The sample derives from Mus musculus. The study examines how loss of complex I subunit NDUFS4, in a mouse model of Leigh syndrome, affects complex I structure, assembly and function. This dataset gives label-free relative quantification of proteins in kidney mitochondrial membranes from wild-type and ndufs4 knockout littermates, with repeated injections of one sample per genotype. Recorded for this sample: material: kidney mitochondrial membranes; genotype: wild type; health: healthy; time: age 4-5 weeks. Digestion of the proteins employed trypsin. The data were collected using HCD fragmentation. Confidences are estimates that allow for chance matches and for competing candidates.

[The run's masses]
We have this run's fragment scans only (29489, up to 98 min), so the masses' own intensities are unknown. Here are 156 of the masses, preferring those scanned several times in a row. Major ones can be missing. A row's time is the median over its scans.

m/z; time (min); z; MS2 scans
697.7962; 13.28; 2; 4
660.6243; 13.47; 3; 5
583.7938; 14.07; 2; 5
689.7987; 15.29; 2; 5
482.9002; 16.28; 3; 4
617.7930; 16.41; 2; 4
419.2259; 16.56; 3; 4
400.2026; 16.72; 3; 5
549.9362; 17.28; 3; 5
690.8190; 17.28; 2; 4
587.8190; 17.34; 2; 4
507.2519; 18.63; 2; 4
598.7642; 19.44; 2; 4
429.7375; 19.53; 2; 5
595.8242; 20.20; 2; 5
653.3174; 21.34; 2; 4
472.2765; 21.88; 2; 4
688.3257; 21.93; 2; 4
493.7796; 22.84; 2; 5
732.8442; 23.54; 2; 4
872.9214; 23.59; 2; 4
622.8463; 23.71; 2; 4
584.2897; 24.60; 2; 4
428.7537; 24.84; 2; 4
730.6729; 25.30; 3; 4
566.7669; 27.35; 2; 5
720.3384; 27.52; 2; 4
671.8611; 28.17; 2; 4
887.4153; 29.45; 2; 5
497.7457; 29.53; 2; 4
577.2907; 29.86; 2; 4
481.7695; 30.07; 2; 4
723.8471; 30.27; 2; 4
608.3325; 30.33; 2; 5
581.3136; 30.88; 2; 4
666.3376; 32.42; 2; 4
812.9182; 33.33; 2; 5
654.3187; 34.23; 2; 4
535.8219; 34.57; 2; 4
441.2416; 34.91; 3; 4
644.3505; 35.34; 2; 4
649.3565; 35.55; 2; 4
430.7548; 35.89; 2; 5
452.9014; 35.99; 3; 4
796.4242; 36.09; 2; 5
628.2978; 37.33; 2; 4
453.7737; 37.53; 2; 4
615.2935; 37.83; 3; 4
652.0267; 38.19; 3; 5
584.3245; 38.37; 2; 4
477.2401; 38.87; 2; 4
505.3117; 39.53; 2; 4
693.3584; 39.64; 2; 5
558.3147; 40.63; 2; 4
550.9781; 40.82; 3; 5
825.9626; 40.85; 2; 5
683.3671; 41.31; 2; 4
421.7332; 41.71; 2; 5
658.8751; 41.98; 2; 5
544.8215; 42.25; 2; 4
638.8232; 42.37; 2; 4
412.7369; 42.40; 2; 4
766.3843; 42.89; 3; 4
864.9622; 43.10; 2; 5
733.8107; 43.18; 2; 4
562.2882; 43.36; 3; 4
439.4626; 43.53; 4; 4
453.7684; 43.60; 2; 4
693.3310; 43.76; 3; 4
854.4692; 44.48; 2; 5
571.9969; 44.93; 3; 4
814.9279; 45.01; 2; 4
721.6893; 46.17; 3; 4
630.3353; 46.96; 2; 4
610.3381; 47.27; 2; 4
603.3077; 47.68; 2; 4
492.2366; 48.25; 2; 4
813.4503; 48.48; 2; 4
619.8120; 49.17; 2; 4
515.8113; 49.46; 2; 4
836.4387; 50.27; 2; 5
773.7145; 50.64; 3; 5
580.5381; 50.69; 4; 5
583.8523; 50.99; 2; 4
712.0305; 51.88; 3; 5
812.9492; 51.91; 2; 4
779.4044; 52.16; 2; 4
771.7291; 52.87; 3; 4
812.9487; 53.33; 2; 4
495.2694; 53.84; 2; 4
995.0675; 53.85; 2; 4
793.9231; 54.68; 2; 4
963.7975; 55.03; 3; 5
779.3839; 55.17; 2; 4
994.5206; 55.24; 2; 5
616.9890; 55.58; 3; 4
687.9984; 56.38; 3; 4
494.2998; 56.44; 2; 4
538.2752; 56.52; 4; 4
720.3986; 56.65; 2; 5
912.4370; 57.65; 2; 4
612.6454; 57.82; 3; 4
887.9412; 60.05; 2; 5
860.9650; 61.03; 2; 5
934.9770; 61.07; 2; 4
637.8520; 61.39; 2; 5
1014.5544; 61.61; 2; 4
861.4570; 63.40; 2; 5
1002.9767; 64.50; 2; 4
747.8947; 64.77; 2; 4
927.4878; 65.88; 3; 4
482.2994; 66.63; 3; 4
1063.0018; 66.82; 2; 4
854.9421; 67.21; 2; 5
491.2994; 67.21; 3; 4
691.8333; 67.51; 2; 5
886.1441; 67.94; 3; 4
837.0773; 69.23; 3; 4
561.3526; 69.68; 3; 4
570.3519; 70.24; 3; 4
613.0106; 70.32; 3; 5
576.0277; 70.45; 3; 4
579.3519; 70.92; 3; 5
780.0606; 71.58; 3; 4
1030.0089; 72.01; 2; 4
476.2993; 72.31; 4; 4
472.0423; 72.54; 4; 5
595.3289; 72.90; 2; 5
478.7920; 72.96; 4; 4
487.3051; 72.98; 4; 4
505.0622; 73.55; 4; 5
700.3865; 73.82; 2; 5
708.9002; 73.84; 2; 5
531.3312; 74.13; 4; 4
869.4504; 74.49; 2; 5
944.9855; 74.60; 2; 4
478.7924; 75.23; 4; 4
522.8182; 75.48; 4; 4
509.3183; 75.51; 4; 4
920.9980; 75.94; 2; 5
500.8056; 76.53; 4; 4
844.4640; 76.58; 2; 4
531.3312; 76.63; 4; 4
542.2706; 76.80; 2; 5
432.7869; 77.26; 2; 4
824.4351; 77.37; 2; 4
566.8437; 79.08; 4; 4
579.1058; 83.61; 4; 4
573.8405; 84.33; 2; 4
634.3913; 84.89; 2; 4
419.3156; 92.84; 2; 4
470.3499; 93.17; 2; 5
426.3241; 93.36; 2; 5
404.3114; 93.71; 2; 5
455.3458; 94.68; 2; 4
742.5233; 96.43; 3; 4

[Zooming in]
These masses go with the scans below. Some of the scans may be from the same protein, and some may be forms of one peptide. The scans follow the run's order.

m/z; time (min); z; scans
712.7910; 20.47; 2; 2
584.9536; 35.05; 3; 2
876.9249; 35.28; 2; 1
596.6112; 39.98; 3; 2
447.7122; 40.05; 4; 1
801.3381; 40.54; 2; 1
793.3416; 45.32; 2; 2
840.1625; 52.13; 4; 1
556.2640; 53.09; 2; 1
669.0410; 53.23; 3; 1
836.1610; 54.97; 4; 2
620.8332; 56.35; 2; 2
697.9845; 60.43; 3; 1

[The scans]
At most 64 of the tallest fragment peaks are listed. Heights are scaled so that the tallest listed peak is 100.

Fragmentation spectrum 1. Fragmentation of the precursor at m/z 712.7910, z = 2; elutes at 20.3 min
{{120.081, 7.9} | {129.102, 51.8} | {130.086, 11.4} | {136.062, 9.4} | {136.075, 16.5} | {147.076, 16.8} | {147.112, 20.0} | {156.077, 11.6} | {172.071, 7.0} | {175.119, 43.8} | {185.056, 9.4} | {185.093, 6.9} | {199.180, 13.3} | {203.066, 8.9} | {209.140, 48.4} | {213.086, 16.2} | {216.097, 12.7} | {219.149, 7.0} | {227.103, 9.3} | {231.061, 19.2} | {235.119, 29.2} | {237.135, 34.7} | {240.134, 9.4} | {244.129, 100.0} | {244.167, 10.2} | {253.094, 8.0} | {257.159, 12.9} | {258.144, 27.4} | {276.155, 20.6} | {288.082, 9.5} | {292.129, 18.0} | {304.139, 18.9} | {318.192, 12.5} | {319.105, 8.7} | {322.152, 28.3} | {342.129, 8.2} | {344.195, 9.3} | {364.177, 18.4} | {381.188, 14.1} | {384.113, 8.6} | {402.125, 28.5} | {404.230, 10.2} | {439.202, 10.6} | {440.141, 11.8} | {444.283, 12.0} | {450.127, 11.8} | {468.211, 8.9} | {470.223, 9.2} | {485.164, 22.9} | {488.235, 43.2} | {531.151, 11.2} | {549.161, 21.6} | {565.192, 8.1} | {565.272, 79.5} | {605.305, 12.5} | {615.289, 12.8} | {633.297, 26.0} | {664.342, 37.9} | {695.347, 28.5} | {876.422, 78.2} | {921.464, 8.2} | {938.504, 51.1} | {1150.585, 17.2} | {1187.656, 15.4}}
Annotation:
m/z 147.076: y1 +Q
m/z 244.129: y2 +P
m/z 381.188: y3 +H
m/z 565.272: y5 +PS
m/z 664.342: y6 +V
m/z 876.422: y8 +PD
m/z 231.061: b2 +DD
m/z 288.082: b3 +G
m/z 402.125: b4 +N
m/z 549.161: b5 +M[Oxidation]
m/z 227.103: y2-NH3
m/z 384.113: b4-H2O
m/z 485.164: b5-CH4SO
m/z 531.151: b5-H2O
m/z 203.066: a2
m/z 304.139: PSH-H2O internal
m/z 319.105: GNM[Oxidation] internal
m/z 322.152: PSH internal
m/z 633.297: PDVPSH internal
Rank 1: DDGNM[Oxidation]PDVPSHPQ
Match confidence: 0.99
Source protein: NADH dehydrogenase [ubiquinone] 1 alpha subcomplex subunit 3 (Ndufa3, Q9CQ91)

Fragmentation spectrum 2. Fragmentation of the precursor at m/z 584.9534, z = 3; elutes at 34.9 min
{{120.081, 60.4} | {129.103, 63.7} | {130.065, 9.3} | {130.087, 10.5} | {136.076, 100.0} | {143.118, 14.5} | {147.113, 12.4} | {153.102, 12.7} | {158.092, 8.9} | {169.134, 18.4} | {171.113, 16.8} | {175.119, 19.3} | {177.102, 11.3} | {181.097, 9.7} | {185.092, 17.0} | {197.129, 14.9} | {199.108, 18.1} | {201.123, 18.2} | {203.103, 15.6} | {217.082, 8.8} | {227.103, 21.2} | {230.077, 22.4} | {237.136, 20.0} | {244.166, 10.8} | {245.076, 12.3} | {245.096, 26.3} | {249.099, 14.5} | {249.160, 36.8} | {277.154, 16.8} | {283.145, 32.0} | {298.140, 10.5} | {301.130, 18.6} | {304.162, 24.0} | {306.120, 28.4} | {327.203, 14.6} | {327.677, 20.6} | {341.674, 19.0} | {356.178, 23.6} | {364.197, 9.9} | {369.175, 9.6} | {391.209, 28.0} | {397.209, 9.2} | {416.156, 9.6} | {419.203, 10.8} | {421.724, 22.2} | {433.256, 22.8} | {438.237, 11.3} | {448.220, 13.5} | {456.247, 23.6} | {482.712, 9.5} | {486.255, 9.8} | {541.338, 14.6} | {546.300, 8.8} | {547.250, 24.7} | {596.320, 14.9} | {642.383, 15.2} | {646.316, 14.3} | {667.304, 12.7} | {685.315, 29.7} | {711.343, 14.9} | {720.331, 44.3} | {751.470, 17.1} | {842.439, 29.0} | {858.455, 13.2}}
Annotation:
m/z 547.250: y4
m/z 646.316: y5 +V
m/z 842.439: y7 +PV
m/z 421.724: y7²⁺
m/z 230.077: b3 +GGD
m/z 685.315: b7
m/z 667.304: b7-H2O
m/z 327.203: PTK internal
m/z 416.156: HYD internal
m/z 433.256: PVVH internal
m/z 456.247: PTKE internal
m/z 596.320: PVVHY internal
m/z 711.343: PVVHYD internal
m/z 136.076: imm Y
Rank 1: GGDPTKEPEPVVHYDI
Match confidence: 0.90
Source protein: NADH dehydrogenase [ubiquinone] 1 beta subcomplex subunit 8, mitochondrial (Ndufb8, Q9D6J5)

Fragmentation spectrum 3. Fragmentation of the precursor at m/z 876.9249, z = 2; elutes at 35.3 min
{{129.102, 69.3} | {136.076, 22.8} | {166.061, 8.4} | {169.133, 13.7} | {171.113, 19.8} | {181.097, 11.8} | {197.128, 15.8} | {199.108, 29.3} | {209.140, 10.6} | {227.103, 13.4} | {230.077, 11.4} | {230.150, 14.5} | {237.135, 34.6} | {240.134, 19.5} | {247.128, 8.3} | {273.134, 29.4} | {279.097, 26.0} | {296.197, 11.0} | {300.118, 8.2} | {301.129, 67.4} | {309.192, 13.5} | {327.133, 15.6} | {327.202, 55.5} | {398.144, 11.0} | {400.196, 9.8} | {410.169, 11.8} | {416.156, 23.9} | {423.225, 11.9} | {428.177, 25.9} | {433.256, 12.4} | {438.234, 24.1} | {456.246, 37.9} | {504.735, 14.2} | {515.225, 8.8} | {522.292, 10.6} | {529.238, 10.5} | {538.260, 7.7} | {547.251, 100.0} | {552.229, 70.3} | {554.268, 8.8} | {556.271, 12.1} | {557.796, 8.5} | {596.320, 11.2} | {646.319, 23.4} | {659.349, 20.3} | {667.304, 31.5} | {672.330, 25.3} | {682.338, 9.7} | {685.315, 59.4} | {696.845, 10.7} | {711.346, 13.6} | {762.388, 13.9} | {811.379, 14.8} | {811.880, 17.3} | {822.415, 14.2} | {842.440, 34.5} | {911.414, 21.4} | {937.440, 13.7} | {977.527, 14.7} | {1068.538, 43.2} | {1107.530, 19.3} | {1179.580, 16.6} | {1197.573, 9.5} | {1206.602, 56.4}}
Same neutral mass as scan 2, at another charge and at about the same time. The peaks in common include that scan's b3, b7, y4, y5 and y7.
Annotation:
m/z 247.128: y2 +DI
m/z 547.251: y4 +HY
m/z 646.319: y5 +V
m/z 842.440: y7 +PV
m/z 1068.538: y9 +PE
m/z 1197.573: y10 +E
m/z 762.388: y13²⁺ +PTK
m/z 230.077: b3 +GGD
m/z 327.133: b4 +P
m/z 428.177: b5 +T
m/z 556.271: b6 +K
m/z 685.315: b7 +E
m/z 911.414: b9 +PE
m/z 504.735: b10²⁺ +P
m/z 1107.530: b11 +V
m/z 554.268: b11²⁺
m/z 1206.602: b12 +V
m/z 672.330: b13²⁺ +H
m/z 811.379: b15²⁺ +YD
m/z 529.238: y4-H2O
m/z 410.169: b5-H2O
m/z 538.260: b6-H2O
m/z 667.304: b7-H2O
m/z 169.133: PV-CO internal
m/z 171.113: PT-CO internal
m/z 181.097: PT-H2O internal
m/z 197.128: PV internal
m/z 199.108: PT internal
m/z 209.140: VH-CO internal
m/z 227.103: EP internal
m/z 230.150: TK internal
m/z 237.135: VH internal
m/z 273.134: HY-CO internal
m/z 279.097: YD internal
m/z 296.197: PVV internal
m/z 301.129: HY internal
m/z 309.192: PTK-H2O internal
m/z 327.202: PTK internal
m/z 400.196: VHY internal
m/z 416.156: HYD internal
m/z 423.225: PEPV internal
m/z 433.256: PVVH internal
m/z 456.246: PTKE internal
m/z 515.225: VHYD internal
m/z 522.292: PEPVV internal
m/z 596.320: PVVHY internal
m/z 659.349: PEPVVH internal
m/z 682.338: PTKEPE internal
m/z 711.346: PVVHYD internal
m/z 136.076: imm Y
m/z 811.880: b15²⁺ isotope
Rank 1: GGDPTKEPEPVVHYDI
Match confidence: 0.99
Source protein: NADH dehydrogenase [ubiquinone] 1 beta subcomplex subunit 8, mitochondrial (Ndufb8, Q9D6J5)

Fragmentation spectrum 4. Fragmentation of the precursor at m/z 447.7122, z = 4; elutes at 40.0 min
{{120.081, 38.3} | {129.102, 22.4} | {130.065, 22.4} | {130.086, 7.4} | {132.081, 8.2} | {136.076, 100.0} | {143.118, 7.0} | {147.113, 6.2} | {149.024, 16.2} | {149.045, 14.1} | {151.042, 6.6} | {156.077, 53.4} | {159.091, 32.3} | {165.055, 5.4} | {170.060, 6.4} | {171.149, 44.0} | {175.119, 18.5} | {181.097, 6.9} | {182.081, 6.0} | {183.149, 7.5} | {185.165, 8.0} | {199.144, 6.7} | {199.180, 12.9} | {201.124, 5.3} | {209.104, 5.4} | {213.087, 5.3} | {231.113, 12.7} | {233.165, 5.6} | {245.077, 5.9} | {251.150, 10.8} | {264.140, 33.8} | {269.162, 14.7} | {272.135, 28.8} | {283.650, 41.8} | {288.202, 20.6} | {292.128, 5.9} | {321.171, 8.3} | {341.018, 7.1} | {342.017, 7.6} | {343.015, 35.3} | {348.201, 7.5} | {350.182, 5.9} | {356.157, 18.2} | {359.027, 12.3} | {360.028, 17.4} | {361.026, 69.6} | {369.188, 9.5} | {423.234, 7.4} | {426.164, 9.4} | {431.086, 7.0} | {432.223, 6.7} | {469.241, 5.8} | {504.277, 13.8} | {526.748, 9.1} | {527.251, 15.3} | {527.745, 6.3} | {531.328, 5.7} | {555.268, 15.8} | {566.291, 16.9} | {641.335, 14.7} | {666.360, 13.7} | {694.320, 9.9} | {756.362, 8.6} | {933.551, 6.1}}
Annotation:
m/z 175.119: y1 +R
m/z 288.202: y2 +L
m/z 504.277: y4 +SE
m/z 641.335: y5 +H
m/z 321.171: y5²⁺
m/z 756.362: y6 +D
m/z 272.135: b2 +RD
m/z 369.188: b3 +P
m/z 555.268: b4 +W
m/z 526.748: y8-H2O²⁺
m/z 136.076: imm Y
m/z 159.091: imm W
Rank 1: RDPWYQWDHSELR
Match confidence: 0.99
Source protein: NADH dehydrogenase [ubiquinone] 1 beta subcomplex subunit 8, mitochondrial (Ndufb8, Q9D6J5)

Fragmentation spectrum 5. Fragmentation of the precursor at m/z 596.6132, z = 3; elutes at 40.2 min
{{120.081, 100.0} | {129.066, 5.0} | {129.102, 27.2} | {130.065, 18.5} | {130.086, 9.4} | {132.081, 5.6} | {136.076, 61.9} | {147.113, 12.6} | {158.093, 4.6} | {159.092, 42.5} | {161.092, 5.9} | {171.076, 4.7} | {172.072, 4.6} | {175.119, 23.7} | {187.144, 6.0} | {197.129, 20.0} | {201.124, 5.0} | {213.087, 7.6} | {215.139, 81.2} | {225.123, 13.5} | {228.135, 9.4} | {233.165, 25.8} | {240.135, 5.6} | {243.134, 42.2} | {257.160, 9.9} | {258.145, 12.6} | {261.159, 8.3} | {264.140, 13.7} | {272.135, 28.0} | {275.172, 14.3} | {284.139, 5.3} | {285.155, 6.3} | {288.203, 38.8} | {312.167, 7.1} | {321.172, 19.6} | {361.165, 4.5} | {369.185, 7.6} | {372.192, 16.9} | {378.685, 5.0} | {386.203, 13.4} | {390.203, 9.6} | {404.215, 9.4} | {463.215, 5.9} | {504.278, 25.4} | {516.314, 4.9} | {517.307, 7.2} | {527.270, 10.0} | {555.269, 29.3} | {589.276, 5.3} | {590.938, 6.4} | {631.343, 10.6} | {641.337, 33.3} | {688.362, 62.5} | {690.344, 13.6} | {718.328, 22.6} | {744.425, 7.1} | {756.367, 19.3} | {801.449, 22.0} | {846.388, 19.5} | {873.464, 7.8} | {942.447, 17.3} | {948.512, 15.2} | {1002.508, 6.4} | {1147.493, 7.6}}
Same neutral mass as scan 4, in a different charge state and at about the same time. Recurring here: that scan's b3, b4, y1, y2, y4, y5, y5²⁺ and y6.
Annotation:
m/z 175.119: y1 +R
m/z 288.203: y2 +L
m/z 504.278: y4 +SE
m/z 641.337: y5 +H
m/z 321.172: y5²⁺
m/z 756.367: y6 +D
m/z 378.685: y6²⁺
m/z 942.447: y7 +W
m/z 272.135: b2 +RD
m/z 369.185: b3 +P
m/z 555.269: b4 +W
m/z 718.328: b5 +Y
m/z 846.388: b6 +Q
m/z 1147.493: b8 +WD
m/z 158.093: y1-NH3
m/z 312.167: y5-H2O²⁺
m/z 463.215: y7-NH3²⁺
m/z 527.270: a4
m/z 590.938: prec-NH3³⁺
m/z 136.076: imm Y
m/z 159.092: imm W
Rank 1: RDPWYQWDHSELR
Match confidence: 0.99
Source protein: NADH dehydrogenase [ubiquinone] 1 beta subcomplex subunit 8, mitochondrial (Ndufb8, Q9D6J5)

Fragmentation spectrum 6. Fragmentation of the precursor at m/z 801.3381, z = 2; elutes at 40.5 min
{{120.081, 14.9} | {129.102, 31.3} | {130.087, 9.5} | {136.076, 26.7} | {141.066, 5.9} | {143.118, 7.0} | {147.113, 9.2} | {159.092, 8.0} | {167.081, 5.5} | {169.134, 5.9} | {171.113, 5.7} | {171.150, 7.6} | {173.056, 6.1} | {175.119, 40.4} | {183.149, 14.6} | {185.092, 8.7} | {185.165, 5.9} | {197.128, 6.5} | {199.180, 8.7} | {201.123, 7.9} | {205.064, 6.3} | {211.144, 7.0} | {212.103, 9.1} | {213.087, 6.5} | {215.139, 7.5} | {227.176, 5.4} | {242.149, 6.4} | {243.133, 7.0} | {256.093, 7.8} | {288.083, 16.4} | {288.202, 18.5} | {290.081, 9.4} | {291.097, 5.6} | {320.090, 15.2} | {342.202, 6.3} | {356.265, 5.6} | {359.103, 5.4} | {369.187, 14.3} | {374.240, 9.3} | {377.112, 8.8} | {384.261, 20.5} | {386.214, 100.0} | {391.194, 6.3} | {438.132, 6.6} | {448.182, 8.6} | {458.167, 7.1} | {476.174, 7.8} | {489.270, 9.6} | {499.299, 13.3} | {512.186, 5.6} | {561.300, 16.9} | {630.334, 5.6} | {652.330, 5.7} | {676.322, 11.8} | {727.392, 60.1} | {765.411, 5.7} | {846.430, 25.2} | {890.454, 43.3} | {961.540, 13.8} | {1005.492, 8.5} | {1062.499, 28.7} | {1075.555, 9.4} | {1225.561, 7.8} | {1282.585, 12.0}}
Annotation:
m/z 175.119: y1 +R
m/z 386.214: y3 +PN
m/z 499.299: y4 +L
m/z 630.334: y5 +M
m/z 727.392: y6 +P
m/z 890.454: y7 +Y
m/z 1062.499: y9 +GD
m/z 1225.561: y10 +Y
m/z 1282.585: y11 +G
m/z 173.056: b2 +DG
m/z 320.090: b3 +M[Oxidation]
m/z 377.112: b4 +G
m/z 369.187: y3-NH3
m/z 256.093: b3-CH4SO
m/z 359.103: b4-H2O
m/z 476.174: b5-CH4SO
m/z 183.149: LP-CO internal
m/z 205.064: GM[Oxidation] internal
m/z 211.144: LP internal
m/z 212.103: PN internal
m/z 136.076: imm Y
Rank 1: DGM[Oxidation]GYGDYPMLPNR
Match confidence: 0.99
Source protein: NADH dehydrogenase [ubiquinone] 1 beta subcomplex subunit 8, mitochondrial (Ndufb8, Q9D6J5)

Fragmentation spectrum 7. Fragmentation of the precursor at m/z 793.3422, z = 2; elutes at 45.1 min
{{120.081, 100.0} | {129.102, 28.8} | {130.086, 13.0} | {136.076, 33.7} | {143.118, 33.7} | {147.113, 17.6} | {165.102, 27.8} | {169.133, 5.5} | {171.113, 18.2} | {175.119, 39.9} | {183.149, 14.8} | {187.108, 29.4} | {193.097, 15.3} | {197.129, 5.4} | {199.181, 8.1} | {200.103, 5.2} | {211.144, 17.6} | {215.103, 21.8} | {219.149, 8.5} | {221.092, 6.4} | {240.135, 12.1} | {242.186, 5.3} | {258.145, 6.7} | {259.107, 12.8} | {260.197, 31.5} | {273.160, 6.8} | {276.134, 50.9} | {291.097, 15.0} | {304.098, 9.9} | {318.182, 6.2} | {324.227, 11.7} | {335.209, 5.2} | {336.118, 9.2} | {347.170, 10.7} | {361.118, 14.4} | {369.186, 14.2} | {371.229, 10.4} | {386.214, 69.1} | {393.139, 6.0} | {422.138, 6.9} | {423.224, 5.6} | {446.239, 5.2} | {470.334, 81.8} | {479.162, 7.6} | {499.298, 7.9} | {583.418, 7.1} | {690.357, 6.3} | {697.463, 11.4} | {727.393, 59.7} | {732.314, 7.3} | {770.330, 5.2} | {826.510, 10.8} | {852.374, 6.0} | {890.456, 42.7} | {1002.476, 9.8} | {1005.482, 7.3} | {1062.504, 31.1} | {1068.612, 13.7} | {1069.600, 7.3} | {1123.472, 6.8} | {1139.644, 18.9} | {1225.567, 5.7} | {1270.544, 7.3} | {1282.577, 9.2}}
Against scan 6, this peptide measures about 15.99 Da lighter. The peaks in common include scan 6's y1, y3, y4, y6, y7, y9, y10 and y11. Moved by the same mass: scan 6's b3 to 304.098, b4 to 361.118.
Annotation:
m/z 175.119: y1 +R
m/z 386.214: y3 +PN
m/z 499.298: y4 +L
m/z 727.393: y6 +PM
m/z 890.456: y7 +Y
m/z 1005.482: y8 +D
m/z 1062.504: y9 +G
m/z 1225.567: y10 +Y
m/z 1282.577: y11 +G
m/z 304.098: b3 +DGM
m/z 361.118: b4 +G
m/z 369.186: y3-NH3
m/z 336.118: YGD internal
m/z 393.139: GYGD internal
m/z 136.076: imm Y
Rank 1: DGMGYGDYPMLPNR
Match confidence: 0.99
Source protein: NADH dehydrogenase [ubiquinone] 1 beta subcomplex subunit 8, mitochondrial (Ndufb8, Q9D6J5)

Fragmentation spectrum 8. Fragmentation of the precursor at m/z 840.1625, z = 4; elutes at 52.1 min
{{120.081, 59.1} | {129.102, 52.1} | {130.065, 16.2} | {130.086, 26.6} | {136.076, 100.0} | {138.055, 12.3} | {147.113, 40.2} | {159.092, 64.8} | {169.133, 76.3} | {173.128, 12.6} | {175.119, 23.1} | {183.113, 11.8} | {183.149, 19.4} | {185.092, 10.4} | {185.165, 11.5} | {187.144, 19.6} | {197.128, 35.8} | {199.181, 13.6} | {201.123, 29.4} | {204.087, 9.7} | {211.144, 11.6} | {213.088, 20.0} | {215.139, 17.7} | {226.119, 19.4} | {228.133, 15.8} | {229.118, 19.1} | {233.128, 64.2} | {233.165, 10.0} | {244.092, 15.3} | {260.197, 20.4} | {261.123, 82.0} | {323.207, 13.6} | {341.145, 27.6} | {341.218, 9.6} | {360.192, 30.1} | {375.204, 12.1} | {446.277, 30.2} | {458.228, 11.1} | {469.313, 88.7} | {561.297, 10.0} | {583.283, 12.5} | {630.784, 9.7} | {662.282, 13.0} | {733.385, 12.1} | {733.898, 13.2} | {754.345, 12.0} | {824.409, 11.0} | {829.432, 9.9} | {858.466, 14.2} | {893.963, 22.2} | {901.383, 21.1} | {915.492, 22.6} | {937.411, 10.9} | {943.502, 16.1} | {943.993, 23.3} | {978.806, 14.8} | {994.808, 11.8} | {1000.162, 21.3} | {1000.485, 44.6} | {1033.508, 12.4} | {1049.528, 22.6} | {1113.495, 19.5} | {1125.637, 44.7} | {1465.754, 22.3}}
Annotation:
m/z 147.113: y1 +K
m/z 260.197: y2 +L
m/z 446.277: y3 +W
m/z 561.297: y4 +D
m/z 858.466: y7 +PSL
m/z 915.492: y8 +G
m/z 1125.637: y10 +PL
m/z 1465.754: y13 +PQD
m/z 733.385: y13²⁺
m/z 893.963: y16²⁺ +PSH
m/z 943.502: y17²⁺ +V
m/z 1049.528: y19²⁺ +PD
m/z 1000.162: y27³⁺
m/z 261.123: b2 +YP
m/z 360.192: b3 +V
m/z 630.784: b11²⁺
m/z 129.102: y1-H2O
m/z 130.086: y1-NH3
m/z 233.128: a2
m/z 169.133: PV-CO internal
m/z 173.128: SL-CO internal
m/z 183.113: SL-H2O internal
m/z 183.149: PL-CO internal
m/z 185.092: PS internal
m/z 197.128: PV internal
m/z 201.123: SL internal
m/z 211.144: PL internal
m/z 213.088: PD internal
m/z 226.119: PQ internal
m/z 229.118: LD internal
m/z 244.092: QD internal
m/z 341.145: PQD internal
m/z 583.283: PVRDD internal
m/z 136.076: imm Y
m/z 159.092: imm W
Rank 1: YPVPVRDDGNM[Oxidation]PDVPSHPQDPLGPSLDWLK
Match confidence: 0.90
Source protein: NADH dehydrogenase [ubiquinone] 1 alpha subcomplex subunit 3 (Ndufa3, Q9CQ91)

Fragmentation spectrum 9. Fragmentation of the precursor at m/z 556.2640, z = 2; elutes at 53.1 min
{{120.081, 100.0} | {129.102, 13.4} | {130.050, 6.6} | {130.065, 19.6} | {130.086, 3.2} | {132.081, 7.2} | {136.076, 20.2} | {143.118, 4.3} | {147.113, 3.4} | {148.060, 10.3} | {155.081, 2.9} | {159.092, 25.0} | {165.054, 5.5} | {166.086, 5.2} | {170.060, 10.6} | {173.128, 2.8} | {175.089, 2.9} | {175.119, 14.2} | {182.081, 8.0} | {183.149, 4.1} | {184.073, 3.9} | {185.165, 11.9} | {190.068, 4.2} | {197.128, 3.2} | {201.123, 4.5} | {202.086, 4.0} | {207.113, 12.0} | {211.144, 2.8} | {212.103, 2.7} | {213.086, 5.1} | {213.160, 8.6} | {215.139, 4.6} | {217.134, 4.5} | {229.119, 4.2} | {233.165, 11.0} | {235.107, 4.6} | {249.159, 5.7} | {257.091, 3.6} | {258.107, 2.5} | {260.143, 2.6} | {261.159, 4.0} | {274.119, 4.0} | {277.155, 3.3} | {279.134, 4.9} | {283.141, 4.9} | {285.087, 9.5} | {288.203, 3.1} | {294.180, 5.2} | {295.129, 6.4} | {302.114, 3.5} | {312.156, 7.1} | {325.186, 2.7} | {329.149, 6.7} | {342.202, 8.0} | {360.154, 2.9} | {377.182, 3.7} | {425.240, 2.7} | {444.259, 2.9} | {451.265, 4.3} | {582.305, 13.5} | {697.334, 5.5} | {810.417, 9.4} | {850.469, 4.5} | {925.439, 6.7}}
Annotation:
m/z 175.119: y1 +R
m/z 288.203: y2 +I
m/z 451.265: y3 +Y
m/z 582.305: y4 +M
m/z 697.334: y5 +D
m/z 810.417: y6 +L
m/z 925.439: y7 +D
m/z 302.114: b2 +WD
m/z 283.141: y4-NH3²⁺
m/z 274.119: a2
m/z 136.076: imm Y
m/z 159.092: imm W
Rank 1: WDLDMYIR
Match confidence: 0.99
Source protein: NADH dehydrogenase [ubiquinone] 1 beta subcomplex subunit 8, mitochondrial (Ndufb8, Q9D6J5)

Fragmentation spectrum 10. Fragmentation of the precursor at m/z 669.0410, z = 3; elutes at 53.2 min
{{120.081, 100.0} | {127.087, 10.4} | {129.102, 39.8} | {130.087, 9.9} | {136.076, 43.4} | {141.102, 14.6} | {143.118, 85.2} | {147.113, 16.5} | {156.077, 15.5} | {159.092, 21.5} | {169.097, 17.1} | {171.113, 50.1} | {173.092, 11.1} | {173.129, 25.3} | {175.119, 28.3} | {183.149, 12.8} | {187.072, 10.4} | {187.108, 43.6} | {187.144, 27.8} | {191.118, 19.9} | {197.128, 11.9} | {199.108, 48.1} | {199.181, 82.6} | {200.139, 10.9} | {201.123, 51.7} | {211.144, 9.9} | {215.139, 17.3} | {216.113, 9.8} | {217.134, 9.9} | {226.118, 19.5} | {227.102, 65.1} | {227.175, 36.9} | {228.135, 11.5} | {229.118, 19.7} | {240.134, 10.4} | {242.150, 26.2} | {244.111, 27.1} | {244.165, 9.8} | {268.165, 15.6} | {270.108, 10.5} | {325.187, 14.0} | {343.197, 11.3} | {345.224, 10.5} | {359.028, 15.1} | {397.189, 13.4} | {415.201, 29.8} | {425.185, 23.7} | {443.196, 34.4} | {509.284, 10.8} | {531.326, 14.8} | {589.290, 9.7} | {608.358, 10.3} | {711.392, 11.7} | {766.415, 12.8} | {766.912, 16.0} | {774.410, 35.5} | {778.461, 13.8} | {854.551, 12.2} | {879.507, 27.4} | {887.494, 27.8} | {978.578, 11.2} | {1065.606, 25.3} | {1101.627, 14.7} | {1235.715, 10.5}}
Annotation: nothing assigned
Rank 1: unassigned

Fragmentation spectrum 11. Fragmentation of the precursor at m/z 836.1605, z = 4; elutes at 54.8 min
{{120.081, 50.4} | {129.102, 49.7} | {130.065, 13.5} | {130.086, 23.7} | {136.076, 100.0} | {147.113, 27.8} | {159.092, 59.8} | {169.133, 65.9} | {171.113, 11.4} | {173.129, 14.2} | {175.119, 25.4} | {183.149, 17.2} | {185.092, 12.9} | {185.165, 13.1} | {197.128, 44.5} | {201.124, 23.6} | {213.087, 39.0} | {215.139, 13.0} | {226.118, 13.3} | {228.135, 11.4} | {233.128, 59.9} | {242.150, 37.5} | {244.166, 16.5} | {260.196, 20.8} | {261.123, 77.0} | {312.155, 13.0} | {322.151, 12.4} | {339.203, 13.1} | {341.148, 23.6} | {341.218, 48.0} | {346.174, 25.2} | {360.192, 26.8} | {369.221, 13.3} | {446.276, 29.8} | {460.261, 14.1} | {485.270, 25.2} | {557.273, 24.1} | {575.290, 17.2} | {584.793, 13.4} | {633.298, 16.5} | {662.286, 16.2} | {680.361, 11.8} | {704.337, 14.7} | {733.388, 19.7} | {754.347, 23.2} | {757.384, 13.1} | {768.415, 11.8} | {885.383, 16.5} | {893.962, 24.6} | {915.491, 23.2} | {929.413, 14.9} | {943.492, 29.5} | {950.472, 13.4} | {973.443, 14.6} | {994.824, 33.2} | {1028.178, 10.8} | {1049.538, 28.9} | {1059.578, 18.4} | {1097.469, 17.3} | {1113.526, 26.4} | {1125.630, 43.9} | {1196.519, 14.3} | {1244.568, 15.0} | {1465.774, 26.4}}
Relative to scan 8, this peptide measures about 16.01 Da lighter. The peaks in common include scan 8's y3, y8, y10, y13, y13²⁺, y16²⁺, y17²⁺ and y19²⁺. Shifted by that mass, divided by the ion's charge: that scan's y27³⁺ to 994.824.
Annotation:
m/z 147.113: y1 +K
m/z 260.196: y2 +L
m/z 446.276: y3 +W
m/z 915.491: y8
m/z 1125.630: y10 +PL
m/z 1465.774: y13 +PQD
m/z 733.388: y13²⁺
m/z 893.962: y16²⁺ +PSH
m/z 943.492: y17²⁺ +V
m/z 1049.538: y19²⁺ +PD
m/z 994.824: y27³⁺
m/z 261.123: b2 +YP
m/z 360.192: b3 +V
m/z 1113.526: b10
m/z 557.273: b10²⁺
m/z 1244.568: b11 +M
m/z 129.102: y1-H2O
m/z 130.086: y1-NH3
m/z 233.128: a2
m/z 169.133: PV-CO internal
m/z 171.113: LG internal
m/z 173.129: SL-CO internal
m/z 185.092: PS internal
m/z 197.128: PV internal
m/z 201.124: SL internal
m/z 213.087: PD internal
m/z 226.118: PQ internal
m/z 312.155: PDV internal
m/z 322.151: PSH internal
m/z 341.148: PQD internal
m/z 633.298: PDVPSH internal
m/z 662.286: PSHPQD internal
m/z 136.076: imm Y
m/z 159.092: imm W
Rank 1: YPVPVRDDGNMPDVPSHPQDPLGPSLDWLK
Match confidence: 0.90
Source protein: NADH dehydrogenase [ubiquinone] 1 alpha subcomplex subunit 3 (Ndufa3, Q9CQ91)

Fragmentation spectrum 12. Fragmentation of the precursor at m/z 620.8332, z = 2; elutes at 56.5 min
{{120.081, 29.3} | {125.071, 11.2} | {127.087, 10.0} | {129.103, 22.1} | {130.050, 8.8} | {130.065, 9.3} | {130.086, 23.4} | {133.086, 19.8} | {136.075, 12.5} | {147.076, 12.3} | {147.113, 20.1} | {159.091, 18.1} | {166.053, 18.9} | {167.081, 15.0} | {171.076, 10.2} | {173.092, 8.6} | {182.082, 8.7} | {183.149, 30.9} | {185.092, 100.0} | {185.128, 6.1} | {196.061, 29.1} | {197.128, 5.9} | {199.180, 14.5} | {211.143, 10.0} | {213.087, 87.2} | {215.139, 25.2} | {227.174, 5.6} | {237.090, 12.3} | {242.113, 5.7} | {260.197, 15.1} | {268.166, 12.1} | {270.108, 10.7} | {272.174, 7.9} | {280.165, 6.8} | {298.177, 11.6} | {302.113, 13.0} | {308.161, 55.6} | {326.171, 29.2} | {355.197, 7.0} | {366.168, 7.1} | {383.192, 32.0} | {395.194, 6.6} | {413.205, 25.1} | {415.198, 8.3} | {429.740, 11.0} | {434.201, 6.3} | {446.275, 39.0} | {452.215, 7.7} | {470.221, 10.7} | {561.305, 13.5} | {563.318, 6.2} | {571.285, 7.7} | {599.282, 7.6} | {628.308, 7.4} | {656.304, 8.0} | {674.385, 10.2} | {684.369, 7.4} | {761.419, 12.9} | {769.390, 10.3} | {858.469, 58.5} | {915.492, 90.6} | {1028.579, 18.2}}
Compared with scan 11, this peptide measures about 2100.96 Da lighter. Recurring here: that scan's y1, y2, y3 and y8.
Annotation:
m/z 147.113: y1 +K
m/z 260.197: y2 +L
m/z 446.275: y3 +W
m/z 561.305: y4 +D
m/z 674.385: y5 +L
m/z 761.419: y6 +S
m/z 858.469: y7 +P
m/z 429.740: y7²⁺
m/z 915.492: y8 +G
m/z 1028.579: y9 +L
m/z 563.318: y10²⁺ +P
m/z 213.087: b2 +DP
m/z 326.171: b3 +L
m/z 383.192: b4 +G
m/z 129.103: y1-H2O
m/z 130.086: y1-NH3
m/z 308.161: b3-H2O
m/z 185.092: a2
m/z 298.177: a3
m/z 355.197: a4
m/z 183.149: PL-CO internal
m/z 211.143: PL internal
m/z 242.113: GPS internal
m/z 268.166: PLG internal
m/z 302.113: DW internal
m/z 413.205: PSLD internal
m/z 415.198: LDW internal
m/z 599.282: PSLDW internal
m/z 159.091: imm W
Rank 1: DPLGPSLDWLK
Match confidence: 0.99
Source protein: NADH dehydrogenase [ubiquinone] 1 alpha subcomplex subunit 3 (Ndufa3, Q9CQ91)

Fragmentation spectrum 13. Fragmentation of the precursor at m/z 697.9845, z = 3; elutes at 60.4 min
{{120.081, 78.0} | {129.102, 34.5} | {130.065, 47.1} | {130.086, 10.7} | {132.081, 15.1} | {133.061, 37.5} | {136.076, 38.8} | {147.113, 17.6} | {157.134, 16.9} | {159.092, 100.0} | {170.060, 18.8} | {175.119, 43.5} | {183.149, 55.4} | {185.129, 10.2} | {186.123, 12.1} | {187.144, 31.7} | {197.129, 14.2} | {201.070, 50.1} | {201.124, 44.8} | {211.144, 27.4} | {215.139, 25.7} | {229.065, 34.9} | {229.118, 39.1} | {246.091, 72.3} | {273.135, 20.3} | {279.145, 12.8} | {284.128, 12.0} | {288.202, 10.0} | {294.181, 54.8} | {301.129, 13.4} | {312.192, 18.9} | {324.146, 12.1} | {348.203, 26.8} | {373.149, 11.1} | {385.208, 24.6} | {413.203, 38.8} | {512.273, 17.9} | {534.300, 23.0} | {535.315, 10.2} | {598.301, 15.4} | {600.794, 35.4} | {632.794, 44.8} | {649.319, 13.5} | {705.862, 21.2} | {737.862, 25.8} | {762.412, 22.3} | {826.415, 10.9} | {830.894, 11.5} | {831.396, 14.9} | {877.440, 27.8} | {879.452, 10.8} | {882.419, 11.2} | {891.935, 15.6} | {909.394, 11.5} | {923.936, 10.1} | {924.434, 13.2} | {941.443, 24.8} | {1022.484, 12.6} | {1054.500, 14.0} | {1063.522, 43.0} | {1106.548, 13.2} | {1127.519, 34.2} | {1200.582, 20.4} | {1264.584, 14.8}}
Annotation:
m/z 175.119: y1 +R
m/z 288.202: y2 +I
m/z 598.301: y4 +M[Oxidation]Y
m/z 826.415: y6 +LD
m/z 941.443: y7 +D
m/z 1127.519: y8 +W
m/z 1264.584: y9 +H
m/z 632.794: y9²⁺
m/z 737.862: y11²⁺ +PI
m/z 830.894: y13²⁺ +GE
m/z 923.936: y14²⁺ +W
m/z 246.091: b2 +MN
m/z 534.300: y4-CH4SO
m/z 762.412: y6-CH4SO
m/z 877.440: y7-CH4SO
m/z 1063.522: y8-CH4SO
m/z 1200.582: y9-CH4SO
m/z 600.794: y9-CH4SO²⁺
m/z 705.862: y11-CH4SO²⁺
m/z 891.935: y14-CH4SO²⁺
m/z 229.065: b2-NH3
m/z 348.203: PIH internal
m/z 373.149: WGE internal
m/z 136.076: imm Y
m/z 159.092: imm W
m/z 831.396: y13²⁺ isotope
m/z 924.434: y14²⁺ isotope
Rank 1: MNWGEPIHWDLDM[Oxidation]YIR
Match confidence: 0.99
Source protein: NADH dehydrogenase [ubiquinone] 1 beta subcomplex subunit 8, mitochondrial (Ndufb8, Q9D6J5)

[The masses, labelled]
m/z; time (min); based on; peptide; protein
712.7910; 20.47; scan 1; DDGNM[Oxidation]PDVPSHPQ; Ndufa3
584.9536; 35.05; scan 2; GGDPTKEPEPVVHYDI; Ndufb8
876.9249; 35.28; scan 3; GGDPTKEPEPVVHYDI; Ndufb8
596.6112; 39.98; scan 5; RDPWYQWDHSELR; Ndufb8
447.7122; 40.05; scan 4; RDPWYQWDHSELR; Ndufb8
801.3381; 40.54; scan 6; DGM[Oxidation]GYGDYPMLPNR; Ndufb8
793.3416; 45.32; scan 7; DGMGYGDYPMLPNR; Ndufb8
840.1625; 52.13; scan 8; YPVPVRDDGNM[Oxidation]PDVPSHPQDPLGPSLDWLK; Ndufa3
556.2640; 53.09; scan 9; WDLDMYIR; Ndufb8
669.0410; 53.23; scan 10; unlabelled; -
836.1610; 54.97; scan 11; YPVPVRDDGNMPDVPSHPQDPLGPSLDWLK; Ndufa3
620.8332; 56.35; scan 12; DPLGPSLDWLK; Ndufa3
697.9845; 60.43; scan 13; MNWGEPIHWDLDM[Oxidation]YIR; Ndufb8

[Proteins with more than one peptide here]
- Scans 1, 8, 11 and 12: 3 peptides of NADH dehydrogenase [ubiquinone] 1 alpha subcomplex subunit 3 (Ndufa3, Q9CQ91). These scans cover residues 53-82 of its 84 residues.
- Scans 2, 3, 4, 5, 6, 7, 9 and 13: 5 peptides of NADH dehydrogenase [ubiquinone] 1 beta subcomplex subunit 8, mitochondrial (Ndufb8, Q9D6J5). These scans cover residues 68-81, 86-114 and 171-186 of its 186 residues.